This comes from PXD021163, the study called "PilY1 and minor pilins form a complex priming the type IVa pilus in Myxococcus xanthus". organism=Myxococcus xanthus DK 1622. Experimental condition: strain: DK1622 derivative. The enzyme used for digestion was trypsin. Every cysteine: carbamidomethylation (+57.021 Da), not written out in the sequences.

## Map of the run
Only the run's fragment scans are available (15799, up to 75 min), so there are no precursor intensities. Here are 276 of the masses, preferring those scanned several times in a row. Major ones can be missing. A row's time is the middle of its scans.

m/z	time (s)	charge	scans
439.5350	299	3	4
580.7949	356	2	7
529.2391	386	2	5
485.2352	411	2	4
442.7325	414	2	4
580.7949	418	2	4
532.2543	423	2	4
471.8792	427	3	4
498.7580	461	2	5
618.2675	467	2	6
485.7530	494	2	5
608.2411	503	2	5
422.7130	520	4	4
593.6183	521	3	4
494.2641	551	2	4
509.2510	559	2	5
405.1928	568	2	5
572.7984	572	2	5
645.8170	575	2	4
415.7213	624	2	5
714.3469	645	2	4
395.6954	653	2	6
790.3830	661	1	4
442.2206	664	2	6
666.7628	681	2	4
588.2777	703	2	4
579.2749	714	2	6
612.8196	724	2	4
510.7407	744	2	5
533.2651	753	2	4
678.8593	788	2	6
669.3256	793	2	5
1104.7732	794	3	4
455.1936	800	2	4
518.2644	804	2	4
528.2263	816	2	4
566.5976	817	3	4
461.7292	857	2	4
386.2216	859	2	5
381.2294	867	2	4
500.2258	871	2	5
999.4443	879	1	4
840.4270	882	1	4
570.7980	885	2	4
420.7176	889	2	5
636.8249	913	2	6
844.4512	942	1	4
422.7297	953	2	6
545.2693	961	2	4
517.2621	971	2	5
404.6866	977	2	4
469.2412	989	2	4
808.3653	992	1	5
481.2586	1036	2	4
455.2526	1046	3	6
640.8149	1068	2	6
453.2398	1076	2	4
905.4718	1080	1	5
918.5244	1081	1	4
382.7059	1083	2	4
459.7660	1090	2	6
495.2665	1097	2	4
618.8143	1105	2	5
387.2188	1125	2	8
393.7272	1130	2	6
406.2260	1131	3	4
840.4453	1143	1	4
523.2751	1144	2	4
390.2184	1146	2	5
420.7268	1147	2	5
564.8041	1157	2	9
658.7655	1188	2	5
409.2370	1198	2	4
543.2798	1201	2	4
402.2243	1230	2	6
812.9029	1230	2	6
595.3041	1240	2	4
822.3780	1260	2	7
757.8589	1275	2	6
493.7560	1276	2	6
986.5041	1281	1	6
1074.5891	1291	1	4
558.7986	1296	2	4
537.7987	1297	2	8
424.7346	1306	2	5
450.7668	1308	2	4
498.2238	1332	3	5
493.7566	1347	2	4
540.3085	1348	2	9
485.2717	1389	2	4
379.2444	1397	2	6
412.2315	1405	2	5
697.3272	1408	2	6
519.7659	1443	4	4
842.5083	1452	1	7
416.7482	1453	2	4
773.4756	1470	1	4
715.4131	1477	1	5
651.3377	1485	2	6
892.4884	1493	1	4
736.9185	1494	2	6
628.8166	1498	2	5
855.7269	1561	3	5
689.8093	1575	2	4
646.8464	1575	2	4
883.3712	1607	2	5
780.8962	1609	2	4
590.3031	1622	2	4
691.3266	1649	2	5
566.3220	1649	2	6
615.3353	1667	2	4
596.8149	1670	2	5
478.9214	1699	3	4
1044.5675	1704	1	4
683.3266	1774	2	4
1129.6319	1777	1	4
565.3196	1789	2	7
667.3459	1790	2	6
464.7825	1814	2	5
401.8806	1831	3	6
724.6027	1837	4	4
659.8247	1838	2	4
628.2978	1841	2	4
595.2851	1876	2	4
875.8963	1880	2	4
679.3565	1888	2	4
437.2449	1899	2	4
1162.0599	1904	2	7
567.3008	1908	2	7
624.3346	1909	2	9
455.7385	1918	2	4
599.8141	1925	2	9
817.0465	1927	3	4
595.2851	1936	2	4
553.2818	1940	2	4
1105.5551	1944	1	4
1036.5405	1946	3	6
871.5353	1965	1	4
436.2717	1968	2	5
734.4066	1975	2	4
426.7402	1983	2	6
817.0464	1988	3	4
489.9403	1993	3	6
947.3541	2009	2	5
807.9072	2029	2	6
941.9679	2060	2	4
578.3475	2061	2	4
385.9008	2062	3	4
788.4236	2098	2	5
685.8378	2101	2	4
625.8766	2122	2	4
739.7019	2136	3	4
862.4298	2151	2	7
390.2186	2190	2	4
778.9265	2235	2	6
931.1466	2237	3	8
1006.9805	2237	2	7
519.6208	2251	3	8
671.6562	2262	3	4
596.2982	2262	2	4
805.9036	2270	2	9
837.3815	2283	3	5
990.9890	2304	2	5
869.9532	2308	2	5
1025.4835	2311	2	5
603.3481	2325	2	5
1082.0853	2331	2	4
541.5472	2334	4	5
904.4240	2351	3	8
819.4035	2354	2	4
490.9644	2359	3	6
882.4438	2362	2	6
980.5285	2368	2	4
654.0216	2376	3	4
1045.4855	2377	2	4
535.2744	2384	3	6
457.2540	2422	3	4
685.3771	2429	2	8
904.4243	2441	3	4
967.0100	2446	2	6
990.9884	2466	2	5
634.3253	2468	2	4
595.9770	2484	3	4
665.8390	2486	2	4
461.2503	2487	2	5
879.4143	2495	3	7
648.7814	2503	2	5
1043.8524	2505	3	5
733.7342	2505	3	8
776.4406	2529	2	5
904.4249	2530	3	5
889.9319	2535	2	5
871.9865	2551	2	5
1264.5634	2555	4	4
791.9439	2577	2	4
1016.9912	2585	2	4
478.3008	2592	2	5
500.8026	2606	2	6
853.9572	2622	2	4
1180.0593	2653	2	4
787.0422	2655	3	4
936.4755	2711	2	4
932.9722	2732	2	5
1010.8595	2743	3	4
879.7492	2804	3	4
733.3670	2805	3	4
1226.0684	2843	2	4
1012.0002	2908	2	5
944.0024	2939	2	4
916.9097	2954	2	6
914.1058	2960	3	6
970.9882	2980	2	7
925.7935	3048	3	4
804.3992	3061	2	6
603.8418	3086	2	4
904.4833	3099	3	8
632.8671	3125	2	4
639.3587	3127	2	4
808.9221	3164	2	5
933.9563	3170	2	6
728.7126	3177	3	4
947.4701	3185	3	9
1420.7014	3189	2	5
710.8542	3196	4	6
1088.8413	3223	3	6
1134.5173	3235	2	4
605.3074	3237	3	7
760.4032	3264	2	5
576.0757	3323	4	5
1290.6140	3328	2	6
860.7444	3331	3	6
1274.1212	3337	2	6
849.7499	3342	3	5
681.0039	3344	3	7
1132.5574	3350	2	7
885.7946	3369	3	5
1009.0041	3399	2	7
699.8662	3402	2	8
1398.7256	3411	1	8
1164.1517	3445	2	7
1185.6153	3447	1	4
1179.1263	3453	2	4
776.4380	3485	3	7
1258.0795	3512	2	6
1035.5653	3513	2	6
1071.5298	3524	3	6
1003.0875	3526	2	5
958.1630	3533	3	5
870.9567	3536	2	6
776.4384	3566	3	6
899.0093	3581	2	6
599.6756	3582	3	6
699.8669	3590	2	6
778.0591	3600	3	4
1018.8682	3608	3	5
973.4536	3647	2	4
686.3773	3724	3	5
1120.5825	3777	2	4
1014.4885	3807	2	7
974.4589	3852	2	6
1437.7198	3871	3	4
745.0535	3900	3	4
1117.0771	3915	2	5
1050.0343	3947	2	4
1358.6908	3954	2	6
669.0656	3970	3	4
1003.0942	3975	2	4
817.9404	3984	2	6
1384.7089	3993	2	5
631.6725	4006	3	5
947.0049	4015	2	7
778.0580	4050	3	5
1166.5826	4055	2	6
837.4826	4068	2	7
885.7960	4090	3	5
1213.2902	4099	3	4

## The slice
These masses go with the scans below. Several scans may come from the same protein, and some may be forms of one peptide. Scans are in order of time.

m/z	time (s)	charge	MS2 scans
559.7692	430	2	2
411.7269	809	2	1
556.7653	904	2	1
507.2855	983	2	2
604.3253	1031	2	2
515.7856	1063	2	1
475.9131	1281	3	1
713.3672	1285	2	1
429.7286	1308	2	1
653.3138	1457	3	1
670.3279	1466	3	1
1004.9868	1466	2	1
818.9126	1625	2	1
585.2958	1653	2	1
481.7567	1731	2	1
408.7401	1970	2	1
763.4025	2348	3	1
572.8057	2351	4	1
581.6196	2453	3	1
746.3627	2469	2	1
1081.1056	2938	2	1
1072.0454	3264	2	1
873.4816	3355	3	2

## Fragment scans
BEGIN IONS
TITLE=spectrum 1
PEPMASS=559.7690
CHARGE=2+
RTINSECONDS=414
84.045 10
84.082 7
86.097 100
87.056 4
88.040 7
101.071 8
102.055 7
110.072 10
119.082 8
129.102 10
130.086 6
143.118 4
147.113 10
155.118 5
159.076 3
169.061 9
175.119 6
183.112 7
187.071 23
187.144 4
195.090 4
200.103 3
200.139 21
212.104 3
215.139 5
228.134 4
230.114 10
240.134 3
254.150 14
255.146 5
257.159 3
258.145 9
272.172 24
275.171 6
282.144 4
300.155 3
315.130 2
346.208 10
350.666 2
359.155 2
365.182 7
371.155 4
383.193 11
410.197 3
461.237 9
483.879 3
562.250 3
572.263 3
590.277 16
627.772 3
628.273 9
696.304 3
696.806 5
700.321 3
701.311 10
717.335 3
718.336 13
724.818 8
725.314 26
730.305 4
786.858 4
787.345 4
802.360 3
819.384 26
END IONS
What it could be:
1. EGITQEDAQK	99%
Fragment assignments:
84.05,Imm-E-18
84.08,Imm-K-17
86.10,Imm-L/I
88.04,Imm-D
101.07,Imm-Q
102.06,a1
129.10,y1-18
130.09,y1-17
147.11,y1
159.08,a2
169.06,b2-18
187.07,b2
187.14,int IT-28
200.10,int AQ
212.10,int TQ-18
215.14,int IT
230.11,int TQ
257.16,y2-18
258.15,y2-17
275.17,y2
282.14,b3-18
300.16,b3
315.13,int DAQ
346.21,y3
350.67,y6-18^2
359.16,int TQE
383.19,b4-18
410.20,y7^2
461.24,y4
572.26,y5-18
590.28,y5
700.32,y6-18
701.31,y6-17
718.34,y6
802.36,y7-17
819.38,y7

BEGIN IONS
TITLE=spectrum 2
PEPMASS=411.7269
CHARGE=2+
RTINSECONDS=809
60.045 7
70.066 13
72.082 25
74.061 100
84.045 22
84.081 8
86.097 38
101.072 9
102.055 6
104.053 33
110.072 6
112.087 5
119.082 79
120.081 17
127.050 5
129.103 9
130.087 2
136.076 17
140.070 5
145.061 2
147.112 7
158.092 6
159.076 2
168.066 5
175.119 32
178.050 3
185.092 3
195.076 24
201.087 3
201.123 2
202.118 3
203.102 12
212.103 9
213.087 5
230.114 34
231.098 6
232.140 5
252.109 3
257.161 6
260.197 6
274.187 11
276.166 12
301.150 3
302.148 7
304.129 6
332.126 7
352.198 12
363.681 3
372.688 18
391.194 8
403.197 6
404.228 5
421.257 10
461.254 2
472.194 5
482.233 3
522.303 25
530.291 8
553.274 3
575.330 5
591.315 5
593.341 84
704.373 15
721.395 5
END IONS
What it could be:
1. TQATFVR	99%
Fragment assignments:
72.08,Imm-V
74.06,a1
84.05,Imm-Q-17
101.07,Imm-Q
112.09,Imm-R-17
120.08,Imm-F
158.09,y1-17
175.12,y1
202.12,a2
212.10,b2-18
213.09,b2-17
230.11,b2
257.16,y2-17
274.19,y2
301.15,b3
352.20,y6-18^2
404.23,y3-17
421.26,y3
522.30,y4
575.33,y5-18
593.34,y5
704.37,y6-17
721.40,y6

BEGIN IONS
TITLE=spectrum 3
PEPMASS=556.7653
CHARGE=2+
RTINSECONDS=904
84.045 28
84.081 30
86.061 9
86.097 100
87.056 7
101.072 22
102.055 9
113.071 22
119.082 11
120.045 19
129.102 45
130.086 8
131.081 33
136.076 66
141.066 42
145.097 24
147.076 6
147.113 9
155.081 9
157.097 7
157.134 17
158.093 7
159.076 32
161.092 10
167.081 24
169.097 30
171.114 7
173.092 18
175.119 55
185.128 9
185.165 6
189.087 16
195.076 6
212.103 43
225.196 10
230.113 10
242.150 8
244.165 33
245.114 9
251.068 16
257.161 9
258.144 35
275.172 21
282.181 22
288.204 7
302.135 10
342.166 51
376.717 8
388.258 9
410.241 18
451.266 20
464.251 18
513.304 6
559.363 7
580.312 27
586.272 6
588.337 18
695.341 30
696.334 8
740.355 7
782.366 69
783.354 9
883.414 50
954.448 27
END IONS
What it could be:
1. GTATSDEYLR	99%
Fragment assignments:
84.05,Imm-E-18
86.10,Imm-L/I
102.06,Imm-E
131.08,a2
136.08,Imm-Y
141.07,b2-18
145.10,int TA-28
155.08,int TA-18
158.09,y1-17
159.08,b2
161.09,int TS-28
173.09,int TA
175.12,y1
189.09,int TS
212.10,b3-18
230.11,b3
288.20,y2
451.27,y3
580.31,y4
695.34,y5
782.37,y6
883.41,y7
954.45,y8

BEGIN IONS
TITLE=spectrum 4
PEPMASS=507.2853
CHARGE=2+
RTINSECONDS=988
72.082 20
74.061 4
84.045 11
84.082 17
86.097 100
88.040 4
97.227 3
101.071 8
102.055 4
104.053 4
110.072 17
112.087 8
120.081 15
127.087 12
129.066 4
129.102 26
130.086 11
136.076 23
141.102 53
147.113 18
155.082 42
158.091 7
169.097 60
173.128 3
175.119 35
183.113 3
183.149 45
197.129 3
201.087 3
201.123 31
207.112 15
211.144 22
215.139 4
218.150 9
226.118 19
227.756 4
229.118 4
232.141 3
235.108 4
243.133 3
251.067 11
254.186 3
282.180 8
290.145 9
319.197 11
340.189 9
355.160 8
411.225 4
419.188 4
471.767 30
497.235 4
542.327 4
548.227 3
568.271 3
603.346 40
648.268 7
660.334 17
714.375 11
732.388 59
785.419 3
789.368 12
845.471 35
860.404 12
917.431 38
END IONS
What it could be:
1. APIEGGGLTAK	99%
Fragment assignments:
74.06,Imm-T
84.05,Imm-E-18
84.08,Imm-K-17
86.10,Imm-L/I
102.06,Imm-E
129.10,y1-18
130.09,y1-17
141.10,a2
147.11,y1
169.10,b2
183.15,int PI-28
197.13,int LT-18
201.12,y2-17
211.14,int PI
215.14,int LT
218.15,y2
243.13,int IE
254.19,a3
282.18,b3
319.20,y3
340.19,int PIE
411.23,b4
471.77,y10^2
603.35,y7
714.38,y8-18
732.39,y8
845.47,y9

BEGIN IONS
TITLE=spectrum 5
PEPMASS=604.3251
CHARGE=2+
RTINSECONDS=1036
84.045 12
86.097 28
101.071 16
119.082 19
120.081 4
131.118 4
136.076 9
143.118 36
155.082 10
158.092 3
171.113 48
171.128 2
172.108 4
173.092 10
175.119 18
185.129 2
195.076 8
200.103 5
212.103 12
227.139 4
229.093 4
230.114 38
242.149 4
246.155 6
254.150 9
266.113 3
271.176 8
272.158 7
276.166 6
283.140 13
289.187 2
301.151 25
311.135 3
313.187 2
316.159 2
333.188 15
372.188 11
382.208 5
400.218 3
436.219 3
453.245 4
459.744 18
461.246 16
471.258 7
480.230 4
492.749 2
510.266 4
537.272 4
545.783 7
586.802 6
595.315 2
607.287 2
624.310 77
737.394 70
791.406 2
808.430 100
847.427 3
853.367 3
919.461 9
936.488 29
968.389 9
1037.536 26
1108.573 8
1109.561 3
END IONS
What it could be:
1. VATQAIYQSAR	90%
Fragment assignments:
84.05,Imm-Q-17
86.10,Imm-L/I
101.07,Imm-Q
136.08,Imm-Y
143.12,a2
155.08,int AT-18
158.09,y1-17
171.11,b2
172.11,int QA-28
173.09,int AT
175.12,y1
185.13,int AI
200.10,int QA
212.10,int TQ-18
230.11,int TQ
246.16,y2
254.15,b3-18
272.16,b3
283.14,int ATQ-18
301.15,int ATQ
313.19,int QAI
316.16,y3-17
333.19,y3
372.19,int ATQA
382.21,b4-18
400.22,b4
453.25,b5-18
459.74,y8-18^2
461.25,y4
471.26,b5
510.27,y9-18^2
545.78,y10-18^2
595.32,precursor-18^2
607.29,y5-17
624.31,y5
737.39,y6
791.41,y7-17
808.43,y7
919.46,y8-17
936.49,y8
1037.54,y9
1108.57,y10

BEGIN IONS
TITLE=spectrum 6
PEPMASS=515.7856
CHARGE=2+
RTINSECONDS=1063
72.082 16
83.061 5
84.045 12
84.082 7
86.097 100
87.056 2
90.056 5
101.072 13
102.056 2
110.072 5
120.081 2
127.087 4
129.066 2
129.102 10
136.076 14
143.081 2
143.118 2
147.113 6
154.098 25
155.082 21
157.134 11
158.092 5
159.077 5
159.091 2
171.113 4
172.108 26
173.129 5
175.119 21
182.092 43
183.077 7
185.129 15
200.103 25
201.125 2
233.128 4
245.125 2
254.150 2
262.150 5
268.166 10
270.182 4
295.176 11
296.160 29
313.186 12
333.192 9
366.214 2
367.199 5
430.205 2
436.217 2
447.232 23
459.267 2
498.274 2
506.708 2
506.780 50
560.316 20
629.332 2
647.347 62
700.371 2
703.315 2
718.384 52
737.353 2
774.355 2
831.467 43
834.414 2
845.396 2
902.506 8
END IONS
What it could be:
1. QALASLNASR	99%
Fragment assignments:
84.05,Imm-Q-17
86.10,Imm-L/I
87.06,Imm-N
101.07,a1
157.13,int AL-28
158.09,y1-17
159.08,int AS
172.11,a2
173.13,int SL-28
175.12,y1
182.09,b2-18
183.08,b2-17
185.13,int AL
200.10,b2
201.13,int SL
245.13,y2-17
262.15,y2
295.18,b3-18
296.16,b3-17
313.19,b3
333.19,y3
366.21,b4-18
367.20,b4-17
430.21,y4-17
447.23,y4
506.78,precursor-18^2
560.32,y5
629.33,y6-18
647.35,y6
700.37,y7-18
718.38,y7
831.47,y8
902.51,y9

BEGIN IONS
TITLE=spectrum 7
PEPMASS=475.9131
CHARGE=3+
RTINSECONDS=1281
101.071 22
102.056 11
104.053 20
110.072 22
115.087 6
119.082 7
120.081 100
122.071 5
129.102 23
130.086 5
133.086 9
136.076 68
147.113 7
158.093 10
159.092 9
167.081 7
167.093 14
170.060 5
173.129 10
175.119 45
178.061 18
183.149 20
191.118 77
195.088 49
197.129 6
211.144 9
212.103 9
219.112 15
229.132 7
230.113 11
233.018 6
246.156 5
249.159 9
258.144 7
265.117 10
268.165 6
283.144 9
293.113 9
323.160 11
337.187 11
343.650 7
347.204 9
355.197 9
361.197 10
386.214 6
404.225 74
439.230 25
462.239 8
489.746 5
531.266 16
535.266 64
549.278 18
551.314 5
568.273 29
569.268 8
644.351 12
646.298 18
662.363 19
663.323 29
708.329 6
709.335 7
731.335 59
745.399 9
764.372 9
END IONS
What it could be:
1. GHPIGSLTQMGTAR	99%
Fragment assignments:
101.07,Imm-Q
104.05,Imm-M
110.07,Imm-H
158.09,y1-17
167.09,a2
175.12,y1
183.15,int PI-28
195.09,b2
211.14,int PI
212.10,int TQ-18
229.13,y2-17
230.11,int TQ
246.16,y2
258.14,int IGS
268.17,int PIG
323.16,y6-18^2
347.20,y3
355.20,int PIGS
386.21,y4-18
404.23,y4
439.23,y8^2
531.27,b6-18
535.27,y5
549.28,b6
644.35,b7-18
646.30,y6-17
662.36,b7
663.32,y6
745.40,b8-18
764.37,y7

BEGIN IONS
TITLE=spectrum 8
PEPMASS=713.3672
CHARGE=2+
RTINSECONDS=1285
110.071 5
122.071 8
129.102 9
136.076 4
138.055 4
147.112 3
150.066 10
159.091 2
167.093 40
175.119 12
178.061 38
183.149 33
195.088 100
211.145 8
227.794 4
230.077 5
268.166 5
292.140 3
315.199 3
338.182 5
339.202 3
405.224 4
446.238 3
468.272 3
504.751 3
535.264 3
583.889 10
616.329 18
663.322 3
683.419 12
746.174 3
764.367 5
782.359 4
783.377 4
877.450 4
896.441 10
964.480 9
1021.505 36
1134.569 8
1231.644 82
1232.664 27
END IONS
Same neutral mass as scan 7, at another charge and at about the same time. Shared peaks include scan 7's b2, y1, y5, y6 and y7.
What it could be:
1. GHPIGSLTQMGTAR	99%
Fragment assignments:
110.07,Imm-H
167.09,a2
175.12,y1
183.15,int PI-28
195.09,b2
211.15,int PI
268.17,int PIG
292.14,b3
405.22,b4
446.24,b9^2
535.26,y5
616.33,y12^2
663.32,y6
764.37,y7
877.45,y8
964.48,y9
1021.51,y10
1231.64,y12

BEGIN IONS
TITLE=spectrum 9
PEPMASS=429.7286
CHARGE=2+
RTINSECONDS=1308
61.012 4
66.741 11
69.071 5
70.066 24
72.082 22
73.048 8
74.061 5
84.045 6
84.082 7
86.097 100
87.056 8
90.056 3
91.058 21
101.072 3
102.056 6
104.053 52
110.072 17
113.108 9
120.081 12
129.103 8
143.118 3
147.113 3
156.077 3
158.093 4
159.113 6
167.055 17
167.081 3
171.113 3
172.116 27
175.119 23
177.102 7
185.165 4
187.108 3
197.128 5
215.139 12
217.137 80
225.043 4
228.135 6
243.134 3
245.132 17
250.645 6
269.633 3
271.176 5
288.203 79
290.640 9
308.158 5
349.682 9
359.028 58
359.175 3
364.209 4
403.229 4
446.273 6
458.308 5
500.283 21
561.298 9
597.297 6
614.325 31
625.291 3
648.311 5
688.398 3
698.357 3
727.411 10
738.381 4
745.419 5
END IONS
What it could be:
1. MLNPDIR	99%
Fragment assignments:
70.07,Imm-P
86.10,Imm-L/I
87.06,Imm-N
104.05,Imm-M
158.09,y1-17
175.12,y1
217.14,a2
228.14,int LN
245.13,b2
250.65,y4^2
271.18,y2-17
288.20,y2
359.18,b3
364.21,y6^2
403.23,y3
500.28,y4
597.30,y5-17
614.33,y5
727.41,y6

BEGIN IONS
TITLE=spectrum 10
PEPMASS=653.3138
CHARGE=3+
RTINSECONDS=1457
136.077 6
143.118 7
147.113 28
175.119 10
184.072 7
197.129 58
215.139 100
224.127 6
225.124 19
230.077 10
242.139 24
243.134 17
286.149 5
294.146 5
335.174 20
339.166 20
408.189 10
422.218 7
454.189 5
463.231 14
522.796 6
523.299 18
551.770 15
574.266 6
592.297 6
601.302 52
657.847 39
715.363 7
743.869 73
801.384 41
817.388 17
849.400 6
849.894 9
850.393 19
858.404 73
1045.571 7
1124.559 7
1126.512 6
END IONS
What it could be:
1. ELNDGDIVREPEQGAGMK	99%
Fragment assignments:
147.11,y1
215.14,a2
225.12,b2-18
230.08,int ND
243.13,b2
286.15,int RE
335.17,y3
339.17,b3-18
454.19,b4-18
463.23,y5
551.77,y10^2
574.27,y6-17
592.30,y11-18^2
601.30,y11^2
657.85,y12^2
715.36,y13^2
743.87,y14^2
801.38,y15^2
817.39,y8
849.40,y16-18^2
849.89,y16-17^2
850.39,y16-17^2 M+1
858.40,y16^2

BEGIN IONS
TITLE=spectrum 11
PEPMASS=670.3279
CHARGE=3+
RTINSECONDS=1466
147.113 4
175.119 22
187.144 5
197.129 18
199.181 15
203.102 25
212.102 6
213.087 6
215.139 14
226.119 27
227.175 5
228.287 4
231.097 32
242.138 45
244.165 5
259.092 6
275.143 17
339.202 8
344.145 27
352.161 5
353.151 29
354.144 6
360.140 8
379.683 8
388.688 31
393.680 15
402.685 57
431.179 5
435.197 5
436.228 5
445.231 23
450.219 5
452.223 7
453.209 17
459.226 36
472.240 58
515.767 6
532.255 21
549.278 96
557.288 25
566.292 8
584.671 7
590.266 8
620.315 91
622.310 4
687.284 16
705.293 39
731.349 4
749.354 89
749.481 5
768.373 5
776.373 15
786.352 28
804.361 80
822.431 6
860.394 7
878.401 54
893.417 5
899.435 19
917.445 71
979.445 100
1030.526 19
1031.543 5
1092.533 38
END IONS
What it could be:
1. ESHVHDVIITEEAPNYR	99%
Fragment assignments:
175.12,y1
187.14,int IT-28
197.13,int IT-18
199.18,int II-28
203.10,int TE-28
212.10,int PN
213.09,int TE-18
215.14,int IT
227.18,int II
231.10,int TE
259.09,int EE
275.14,y4^2
344.15,b6-18^2
352.16,int VHD
353.15,b6^2
354.14,b3
360.14,int TEE
393.68,b7-18^2
402.69,b7^2
431.18,int TEEA
435.20,b4-18
450.22,b8-18^2
452.22,y3
453.21,b4
459.23,b8^2
515.77,b9^2
532.26,y4-17
549.28,y4
557.29,b10-18^2
566.29,b10^2
590.27,b5
620.32,y5
687.28,b6-18
705.29,b6
731.35,y6-18
749.35,y6
786.35,b7-18
804.36,b7
860.39,y7-18
878.40,y7
899.44,b8-18
917.45,b8
979.45,y8
1030.53,b9
1092.53,y9

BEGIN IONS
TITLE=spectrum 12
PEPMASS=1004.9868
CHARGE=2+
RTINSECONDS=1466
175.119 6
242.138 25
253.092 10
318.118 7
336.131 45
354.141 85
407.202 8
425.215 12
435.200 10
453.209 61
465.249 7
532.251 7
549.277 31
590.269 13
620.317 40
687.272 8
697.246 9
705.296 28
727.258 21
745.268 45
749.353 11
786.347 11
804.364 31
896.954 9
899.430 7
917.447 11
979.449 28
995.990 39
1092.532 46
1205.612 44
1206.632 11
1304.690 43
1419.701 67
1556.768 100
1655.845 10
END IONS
The same neutral mass as scan 11, in a different charge state and at about the same time. Shared peaks include that scan's b7, b8, y1, y4, y5, y6, y8 and y9.
What it could be:
1. ESHVHDVIITEEAPNYR	99%
Fragment assignments:
175.12,y1
253.09,int HD
336.13,b3-18
354.14,b3
425.22,a4
435.20,b4-18
453.21,b4
465.25,int HDVI
532.25,y4-17
549.28,y4
590.27,b5
620.32,y5
705.30,b6
749.35,y6
786.35,b7-18
804.36,b7
896.95,y15^2
899.43,b8-18
917.45,b8
979.45,y8
995.99,precursor-18^2
1092.53,y9
1205.61,y10
1304.69,y11
1419.70,y12
1556.77,y13
1655.85,y14

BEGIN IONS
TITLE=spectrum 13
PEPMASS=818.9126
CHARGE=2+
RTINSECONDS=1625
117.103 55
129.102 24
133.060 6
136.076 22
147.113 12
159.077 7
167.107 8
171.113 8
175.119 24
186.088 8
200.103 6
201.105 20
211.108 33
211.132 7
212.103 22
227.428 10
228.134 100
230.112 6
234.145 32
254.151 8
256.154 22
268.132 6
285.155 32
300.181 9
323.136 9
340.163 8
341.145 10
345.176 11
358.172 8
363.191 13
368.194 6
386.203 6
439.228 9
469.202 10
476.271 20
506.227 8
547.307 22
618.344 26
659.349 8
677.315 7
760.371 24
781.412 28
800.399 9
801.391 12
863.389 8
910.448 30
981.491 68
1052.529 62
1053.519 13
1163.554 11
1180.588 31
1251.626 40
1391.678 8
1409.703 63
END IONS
What it could be:
1. VQGTAQAAEYAALESK	99%
Fragment assignments:
129.10,y1-18
136.08,Imm-Y
147.11,y1
159.08,int GT
186.09,int QG
200.10,int AQ
211.11,b2-17
212.10,int GTA-18
228.13,b2
230.11,int GTA
234.15,y2
268.13,b3-17
285.16,b3
345.18,y3-18
358.17,int QGTA
363.19,y3
368.19,b4-18
386.20,b4
439.23,b5-18
476.27,y4
547.31,y5
618.34,y6
760.37,y15-18^2
781.41,y7
910.45,y8
981.49,y9
1052.53,y10
1163.55,y11-17
1180.59,y11
1251.63,y12
1391.68,y14-18
1409.70,y14

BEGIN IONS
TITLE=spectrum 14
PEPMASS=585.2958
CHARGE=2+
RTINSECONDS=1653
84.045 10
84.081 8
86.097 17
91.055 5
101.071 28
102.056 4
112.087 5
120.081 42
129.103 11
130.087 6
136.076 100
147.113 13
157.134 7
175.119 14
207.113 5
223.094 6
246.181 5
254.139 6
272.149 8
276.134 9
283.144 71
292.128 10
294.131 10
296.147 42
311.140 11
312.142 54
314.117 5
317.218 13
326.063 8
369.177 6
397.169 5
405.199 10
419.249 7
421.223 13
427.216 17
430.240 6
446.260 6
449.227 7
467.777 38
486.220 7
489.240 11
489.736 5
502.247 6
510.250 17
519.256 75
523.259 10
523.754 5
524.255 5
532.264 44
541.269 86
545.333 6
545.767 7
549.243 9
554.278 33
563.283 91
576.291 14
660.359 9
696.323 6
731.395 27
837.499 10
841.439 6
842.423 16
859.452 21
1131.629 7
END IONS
What it could be:
1. YFQADVEAVK	99%
Fragment assignments:
84.05,Imm-E-18
84.08,Imm-K-17
101.07,Imm-Q
102.06,Imm-E
120.08,Imm-F
129.10,y1-18
130.09,y1-17
136.08,Imm-Y
147.11,y1
246.18,y2
283.14,a2
311.14,b2
317.22,y3
421.22,y8-18^2
446.26,y4
545.33,y5
576.29,precursor-18^2
660.36,y6
731.40,y7
841.44,y8-18
842.42,y8-17
859.45,y8

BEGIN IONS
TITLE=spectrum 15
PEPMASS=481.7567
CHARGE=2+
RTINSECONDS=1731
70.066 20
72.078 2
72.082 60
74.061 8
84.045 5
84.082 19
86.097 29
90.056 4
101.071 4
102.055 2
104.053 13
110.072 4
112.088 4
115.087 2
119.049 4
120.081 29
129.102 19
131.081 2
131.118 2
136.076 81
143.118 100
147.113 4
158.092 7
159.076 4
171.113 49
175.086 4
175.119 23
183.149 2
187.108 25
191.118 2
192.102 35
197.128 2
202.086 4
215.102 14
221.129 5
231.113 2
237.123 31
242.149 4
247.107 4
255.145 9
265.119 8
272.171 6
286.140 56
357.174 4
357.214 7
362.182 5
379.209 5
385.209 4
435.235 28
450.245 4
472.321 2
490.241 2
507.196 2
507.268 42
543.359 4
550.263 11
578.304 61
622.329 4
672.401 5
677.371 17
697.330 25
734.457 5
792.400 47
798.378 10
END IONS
What it could be:
1. AVDVAGAFGR	99%
Fragment assignments:
72.08,Imm-V
112.09,Imm-R-17
120.08,Imm-F
143.12,a2
158.09,y1-17
171.11,b2
175.12,y1
187.11,int VD-28
215.10,int VD
286.14,b3
357.21,a4
362.18,y3-17
379.21,y3
385.21,b4
450.25,y4
490.24,y5-17
507.27,y5
578.30,y6
677.37,y7
792.40,y8
Likely interfering peptide: YTFDYPR (2+), giving b2 265.12, y2 272.17, y3 435.24, y4 550.26, y5 697.33, y6 798.38

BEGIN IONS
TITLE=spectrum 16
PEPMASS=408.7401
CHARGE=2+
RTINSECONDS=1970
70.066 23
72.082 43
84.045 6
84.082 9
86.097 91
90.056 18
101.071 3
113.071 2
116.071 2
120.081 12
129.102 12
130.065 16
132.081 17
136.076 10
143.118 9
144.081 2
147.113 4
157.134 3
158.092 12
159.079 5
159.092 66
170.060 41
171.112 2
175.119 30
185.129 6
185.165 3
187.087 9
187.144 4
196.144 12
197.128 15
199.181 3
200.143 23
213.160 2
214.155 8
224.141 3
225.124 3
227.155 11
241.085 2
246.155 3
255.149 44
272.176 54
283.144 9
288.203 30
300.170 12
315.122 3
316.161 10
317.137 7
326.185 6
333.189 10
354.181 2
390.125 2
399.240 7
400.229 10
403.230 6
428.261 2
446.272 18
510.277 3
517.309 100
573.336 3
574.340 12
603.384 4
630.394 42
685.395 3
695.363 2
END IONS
What it could be:
1. WLAISAR	90%
2. WLALSAR	10%
I/L variants: identical fragment masses.
Fragment assignments, taking the likeliest candidate:
86.10,Imm-L/I
157.13,int LA-28
158.09,y1-17
159.09,Imm-W
175.12,y1
185.13,int LA
246.16,y2
272.18,a2
300.17,b2
316.16,y3-17
333.19,y3
400.23,precursor-17^2
428.26,y4-18
446.27,y4
517.31,y5
630.39,y6

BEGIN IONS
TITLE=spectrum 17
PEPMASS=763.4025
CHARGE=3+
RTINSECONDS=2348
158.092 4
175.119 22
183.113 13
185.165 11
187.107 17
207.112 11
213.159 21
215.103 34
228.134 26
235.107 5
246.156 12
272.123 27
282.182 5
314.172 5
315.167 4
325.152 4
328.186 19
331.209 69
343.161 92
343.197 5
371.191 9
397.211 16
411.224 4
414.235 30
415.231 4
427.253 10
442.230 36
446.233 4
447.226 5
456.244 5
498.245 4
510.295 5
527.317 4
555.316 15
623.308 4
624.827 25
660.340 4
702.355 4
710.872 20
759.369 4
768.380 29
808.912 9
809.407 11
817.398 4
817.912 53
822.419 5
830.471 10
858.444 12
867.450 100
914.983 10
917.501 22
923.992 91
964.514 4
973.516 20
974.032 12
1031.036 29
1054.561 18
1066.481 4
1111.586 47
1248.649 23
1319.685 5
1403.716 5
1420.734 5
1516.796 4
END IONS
What it could be:
1. AGVDVIVVDTAHGHSTAVLDGVR	99%
Fragment assignments:
158.09,y1-17
175.12,y1
185.17,int VI-28
187.11,int VD-28
213.16,int VI
215.10,int VD
228.13,b3
272.12,int GVD
314.17,int VDV
315.17,a4
325.15,b4-18
328.19,int DVI
331.21,y3
343.16,b4
371.19,int GVDV
414.24,a5
427.25,int VDVI
442.23,b5
446.23,y4
527.32,a6
555.32,b6
624.83,y12^2
660.34,y13^2
702.36,y14-17^2
710.87,y14^2
759.37,y15-18^2
768.38,y15^2
808.91,y16-18^2
809.41,y16-17^2
817.91,y16^2
830.47,y8
858.44,y17-18^2
867.45,y17^2
914.98,y18-18^2
917.50,y9
923.99,y18^2
964.51,y19-18^2
973.52,y19^2
1031.04,y20^2
1054.56,y10
1111.59,y11
1248.65,y12
1319.69,y13
1403.72,y14-17
1420.73,y14

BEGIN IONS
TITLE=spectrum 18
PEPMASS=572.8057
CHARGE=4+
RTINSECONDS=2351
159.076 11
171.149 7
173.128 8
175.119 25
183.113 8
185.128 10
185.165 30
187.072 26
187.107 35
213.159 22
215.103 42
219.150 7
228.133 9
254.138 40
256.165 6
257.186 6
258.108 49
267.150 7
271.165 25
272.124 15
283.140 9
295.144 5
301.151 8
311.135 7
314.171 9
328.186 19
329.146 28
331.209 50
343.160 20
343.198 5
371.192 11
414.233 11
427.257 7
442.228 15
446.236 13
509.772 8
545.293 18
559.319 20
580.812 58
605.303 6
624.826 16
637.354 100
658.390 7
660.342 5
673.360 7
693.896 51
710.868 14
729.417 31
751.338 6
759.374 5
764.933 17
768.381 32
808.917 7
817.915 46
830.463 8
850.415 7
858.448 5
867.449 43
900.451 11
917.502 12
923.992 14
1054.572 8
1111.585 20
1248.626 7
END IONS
Same neutral mass as scan 17, in a different charge state and at about the same time. Shared peaks include that scan's y11, y12^2, y13^2, y14^2, y15^2, y16^2, y17^2 and y18^2.
What it could be:
1. AGVDVIVVDTAHGHSTAVLDGVR	99%
Fragment assignments:
175.12,y1
228.13,b3
272.12,int GVD
314.17,int VDV
328.19,int DVI
331.21,y3
343.16,b4
371.19,int GVDV
414.23,a5
427.26,int VDVI
442.23,b5
446.24,y4
559.32,y5
624.83,y12^2
658.39,y6
660.34,y13^2
710.87,y14^2
729.42,y7
759.37,y15-18^2
768.38,y15^2
808.92,y16-18^2
817.92,y16^2
830.46,y8
858.45,y17-18^2
867.45,y17^2
917.50,y9
923.99,y18^2
1054.57,y10
1111.59,y11

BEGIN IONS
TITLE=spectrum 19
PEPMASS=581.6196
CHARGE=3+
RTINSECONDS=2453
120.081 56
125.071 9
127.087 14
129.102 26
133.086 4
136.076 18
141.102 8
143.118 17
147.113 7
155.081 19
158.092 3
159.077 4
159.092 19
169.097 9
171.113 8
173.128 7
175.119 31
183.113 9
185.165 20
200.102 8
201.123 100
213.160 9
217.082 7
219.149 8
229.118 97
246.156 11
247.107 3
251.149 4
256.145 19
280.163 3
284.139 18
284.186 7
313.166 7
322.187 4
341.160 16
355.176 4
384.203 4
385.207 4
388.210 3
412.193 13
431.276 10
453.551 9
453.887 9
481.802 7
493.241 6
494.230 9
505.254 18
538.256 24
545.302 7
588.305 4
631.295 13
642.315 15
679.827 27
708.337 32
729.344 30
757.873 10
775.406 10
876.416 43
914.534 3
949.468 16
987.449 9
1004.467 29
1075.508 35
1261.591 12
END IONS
What it could be:
1. VEVGPWAQFSHAQMR	99%
Fragment assignments:
120.08,Imm-F
127.09,int GP-28
155.08,int GP
158.09,y1-17
159.09,Imm-W
175.12,y1
200.10,int AQ
201.12,a2
229.12,b2
256.15,int PW-28
284.14,int PW
341.16,int GPW
355.18,int PWA
385.21,b4
494.23,y8-17^2
505.25,y4
538.26,y9^2
631.30,y10^2
642.32,y5
679.83,y11^2
708.34,y12^2
729.34,y6
757.87,y13^2
876.42,y7
987.45,y8-17
1004.47,y8
1075.51,y9
1261.59,y10

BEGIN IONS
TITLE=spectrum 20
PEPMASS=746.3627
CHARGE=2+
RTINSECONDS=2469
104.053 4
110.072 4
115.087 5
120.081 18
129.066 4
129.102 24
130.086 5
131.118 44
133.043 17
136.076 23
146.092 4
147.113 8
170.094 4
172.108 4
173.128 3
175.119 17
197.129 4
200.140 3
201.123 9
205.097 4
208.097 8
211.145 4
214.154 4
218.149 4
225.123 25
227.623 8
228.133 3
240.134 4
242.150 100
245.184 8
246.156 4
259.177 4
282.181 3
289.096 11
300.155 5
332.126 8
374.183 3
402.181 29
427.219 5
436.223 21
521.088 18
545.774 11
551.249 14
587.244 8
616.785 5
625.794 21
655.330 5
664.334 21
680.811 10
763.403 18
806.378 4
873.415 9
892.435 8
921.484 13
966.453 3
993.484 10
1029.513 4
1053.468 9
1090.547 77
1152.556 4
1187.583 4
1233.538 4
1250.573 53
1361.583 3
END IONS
What it could be:
1. IQCPTEVLDSMAK	99%
Fragment assignments:
104.05,Imm-M
129.10,y1-18
130.09,y1-17
133.04,Imm-C(cam)
147.11,y1
200.14,y2-18
201.12,y2-17
214.15,a2
218.15,y2
225.12,b2-17
242.15,b2
289.10,int QC
374.18,a3
402.18,b3
427.22,int PTEV
436.22,y4
545.77,y10^2
551.25,y5
616.79,y11-18^2
625.79,y11^2
655.33,int PTEVLD
664.33,y6
680.81,y12-18^2
763.40,y7
892.44,y8
993.48,y9
1090.55,y10
1233.54,y11-17
1250.57,y11

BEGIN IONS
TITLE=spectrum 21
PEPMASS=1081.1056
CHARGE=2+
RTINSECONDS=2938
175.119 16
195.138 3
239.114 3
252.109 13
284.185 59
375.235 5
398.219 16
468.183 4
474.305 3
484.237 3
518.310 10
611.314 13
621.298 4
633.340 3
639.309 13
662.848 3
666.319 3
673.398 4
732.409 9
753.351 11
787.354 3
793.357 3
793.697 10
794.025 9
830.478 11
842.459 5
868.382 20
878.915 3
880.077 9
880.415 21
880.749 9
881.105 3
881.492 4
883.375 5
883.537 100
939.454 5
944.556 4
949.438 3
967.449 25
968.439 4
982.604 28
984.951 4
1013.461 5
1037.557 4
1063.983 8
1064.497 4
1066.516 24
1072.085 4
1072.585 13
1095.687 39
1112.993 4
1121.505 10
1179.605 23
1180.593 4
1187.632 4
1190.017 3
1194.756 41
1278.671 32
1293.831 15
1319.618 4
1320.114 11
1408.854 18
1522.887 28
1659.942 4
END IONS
What it could be:
1. ISAETHNDVVLVPIQAVTVR	99%
Fragment assignments:
175.12,y1
239.11,int TH
252.11,int HN
375.24,y3
468.18,int THND
474.31,y4
484.24,b5-18
611.31,a6
621.30,b6-18
639.31,b6
673.40,y6
753.35,b7
830.48,y15^2
868.38,b8
883.54,y8
939.45,a9
949.44,b9-18
967.45,b9
982.60,y9
1066.52,b10
1072.09,precursor-18^2
1072.59,precursor-17^2
1095.69,y10
1179.61,b11
1194.76,y11
1278.67,b12
1293.83,y12
1408.85,y13
1522.89,y14
1659.94,y15

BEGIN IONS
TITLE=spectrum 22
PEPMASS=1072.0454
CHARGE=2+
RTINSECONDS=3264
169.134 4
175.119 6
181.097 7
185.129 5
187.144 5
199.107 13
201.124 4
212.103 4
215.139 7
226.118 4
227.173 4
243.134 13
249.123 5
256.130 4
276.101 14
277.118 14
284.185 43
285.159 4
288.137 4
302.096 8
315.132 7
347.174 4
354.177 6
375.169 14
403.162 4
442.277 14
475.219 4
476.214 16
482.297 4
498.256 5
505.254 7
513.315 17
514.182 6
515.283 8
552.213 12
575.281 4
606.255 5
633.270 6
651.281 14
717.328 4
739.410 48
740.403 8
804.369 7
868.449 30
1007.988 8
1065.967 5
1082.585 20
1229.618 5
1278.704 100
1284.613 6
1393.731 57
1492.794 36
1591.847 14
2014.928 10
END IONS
What it could be:
1. FESGMVVDPVTIEPEAPLGR	99%
Fragment assignments:
175.12,y1
187.14,int TI-28
201.12,int VT
215.14,int TI
243.13,int IE
249.12,a2
276.10,int SGM
277.12,b2
288.14,int GMV
375.17,int SGMV
403.16,b4-18
442.28,y4
513.32,y5
552.21,b5
633.27,b6-18
651.28,b6
739.41,y7
868.45,y8
1082.59,y10
1278.70,y12
1393.73,y13
1492.79,y14

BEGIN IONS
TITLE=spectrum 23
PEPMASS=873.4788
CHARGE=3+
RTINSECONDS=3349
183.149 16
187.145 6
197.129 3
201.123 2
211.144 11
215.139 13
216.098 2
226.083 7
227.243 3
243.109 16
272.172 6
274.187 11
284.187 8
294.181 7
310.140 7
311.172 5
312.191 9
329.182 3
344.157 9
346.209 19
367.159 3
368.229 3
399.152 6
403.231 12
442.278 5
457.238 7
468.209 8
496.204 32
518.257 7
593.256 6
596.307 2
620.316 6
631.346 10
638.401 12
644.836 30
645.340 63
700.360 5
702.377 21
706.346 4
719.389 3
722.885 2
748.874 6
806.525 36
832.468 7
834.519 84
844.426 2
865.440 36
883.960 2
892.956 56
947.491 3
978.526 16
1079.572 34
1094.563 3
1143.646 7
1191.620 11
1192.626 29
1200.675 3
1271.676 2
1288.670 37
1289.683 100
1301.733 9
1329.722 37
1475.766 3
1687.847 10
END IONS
What it could be:
1. VSVRPVPVPPDGEPITLYAIDEVR	99%
Fragment assignments:
274.19,y2
294.18,int PVP
310.14,int PPD
312.19,int PIT
367.16,int PPDG
368.23,b7^2
399.15,int PDGE
403.23,y3
442.28,b4
496.20,int PPDGE
518.26,y4
593.26,int PPDGEP
631.35,y5
638.40,b6
702.38,y6
806.53,a8
834.52,b8
844.43,y15^2
865.44,y7
883.96,y16-18^2
892.96,y16^2
978.53,y8
1079.57,y9
1143.65,b11
1200.68,b12
1329.72,b13
1475.77,y13
1687.85,y15

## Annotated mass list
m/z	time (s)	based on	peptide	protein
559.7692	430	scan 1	EGITQEDAQK	guaB
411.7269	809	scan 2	TQATFVR	guaB
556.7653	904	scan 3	GTATSDEYLR	Transporter, solute:sodium symporter (SSS) family (Q1CZ52)
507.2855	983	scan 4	APIEGGGLTAK	Efflux transporter, RND family, MFP subunit (Q1D4S3)
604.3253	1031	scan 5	VATQAIYQSAR	TonB-dependent receptor (Q1DEY6)
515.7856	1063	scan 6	QALASLNASR	Efflux transporter, RND family, MFP subunit (Q1D4S3)
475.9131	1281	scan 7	GHPIGSLTQMGTAR	Myo-inositol-1-phosphate synthase (Q1DF51)
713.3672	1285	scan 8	GHPIGSLTQMGTAR	Myo-inositol-1-phosphate synthase (Q1DF51)
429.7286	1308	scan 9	MLNPDIR	guaB
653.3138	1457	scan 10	ELNDGDIVREPEQGAGMK	Efflux transporter, RND family, MFP subunit (Q1D4S3)
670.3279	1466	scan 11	ESHVHDVIITEEAPNYR	guaB
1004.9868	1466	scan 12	ESHVHDVIITEEAPNYR	guaB
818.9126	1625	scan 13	VQGTAQAAEYAALESK	Transporter, solute:sodium symporter (SSS) family (Q1CZ52)
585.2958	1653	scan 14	YFQADVEAVK	guaB
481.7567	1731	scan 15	AVDVAGAFGR	Transporter, solute:sodium symporter (SSS) family (Q1CZ52)
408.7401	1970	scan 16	WLAISAR	Outer membrane protein beta-barrel domain-containing protein (Q1D7M4)
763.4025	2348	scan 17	AGVDVIVVDTAHGHSTAVLDGVR	guaB
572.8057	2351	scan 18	AGVDVIVVDTAHGHSTAVLDGVR	guaB
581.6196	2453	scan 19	VEVGPWAQFSHAQMR	Outer membrane protein beta-barrel domain-containing protein (Q1D7M4)
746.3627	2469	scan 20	IQCPTEVLDSMAK	non-specific serine/threonine protein kinase (Q1D9Q4)
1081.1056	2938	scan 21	ISAETHNDVVLVPIQAVTVR	Efflux transporter, RND family, MFP subunit (Q1D4S3)
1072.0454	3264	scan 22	FESGMVVDPVTIEPEAPLGR	guaB
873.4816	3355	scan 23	VSVRPVPVPPDGEPITLYAIDEVR	non-specific serine/threonine protein kinase (Q1D9Q4)

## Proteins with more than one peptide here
- Scans 1, 2, 9, 11, 12, 14, 17, 18 and 22: 7 peptides of Inosine-5'-monophosphate dehydrogenase (guaB, Q1D5W4). These scans cover residues 1-7, 90-109, 162-171, 238-260, 400-409, 453-459 and 467-483 of its 485 residues.
- Scans 3, 13 and 15: 3 peptides of Transporter, solute:sodium symporter (SSS) family (MXAN_6190, Q1CZ52). These scans cover residues 26-35, 208-217 and 313-328 of its 570 residues.
- Scans 4, 6, 10 and 21: 4 peptides of Efflux transporter, RND family, MFP subunit (MXAN_4175, Q1D4S3). These scans cover residues 101-110, 302-321, 331-341 and 397-414 of its 419 residues.
- Scans 16 and 19: 2 peptides of Outer membrane protein beta-barrel domain-containing protein (MXAN_3146, Q1D7M4). These scans cover residues 40-46 and 87-101 of its 229 residues.
- Scans 20 and 23: 2 peptides of non-specific serine/threonine protein kinase (MXAN_2399, Q1D9Q4). These scans cover residues 543-555 and 576-599 of its 687 residues.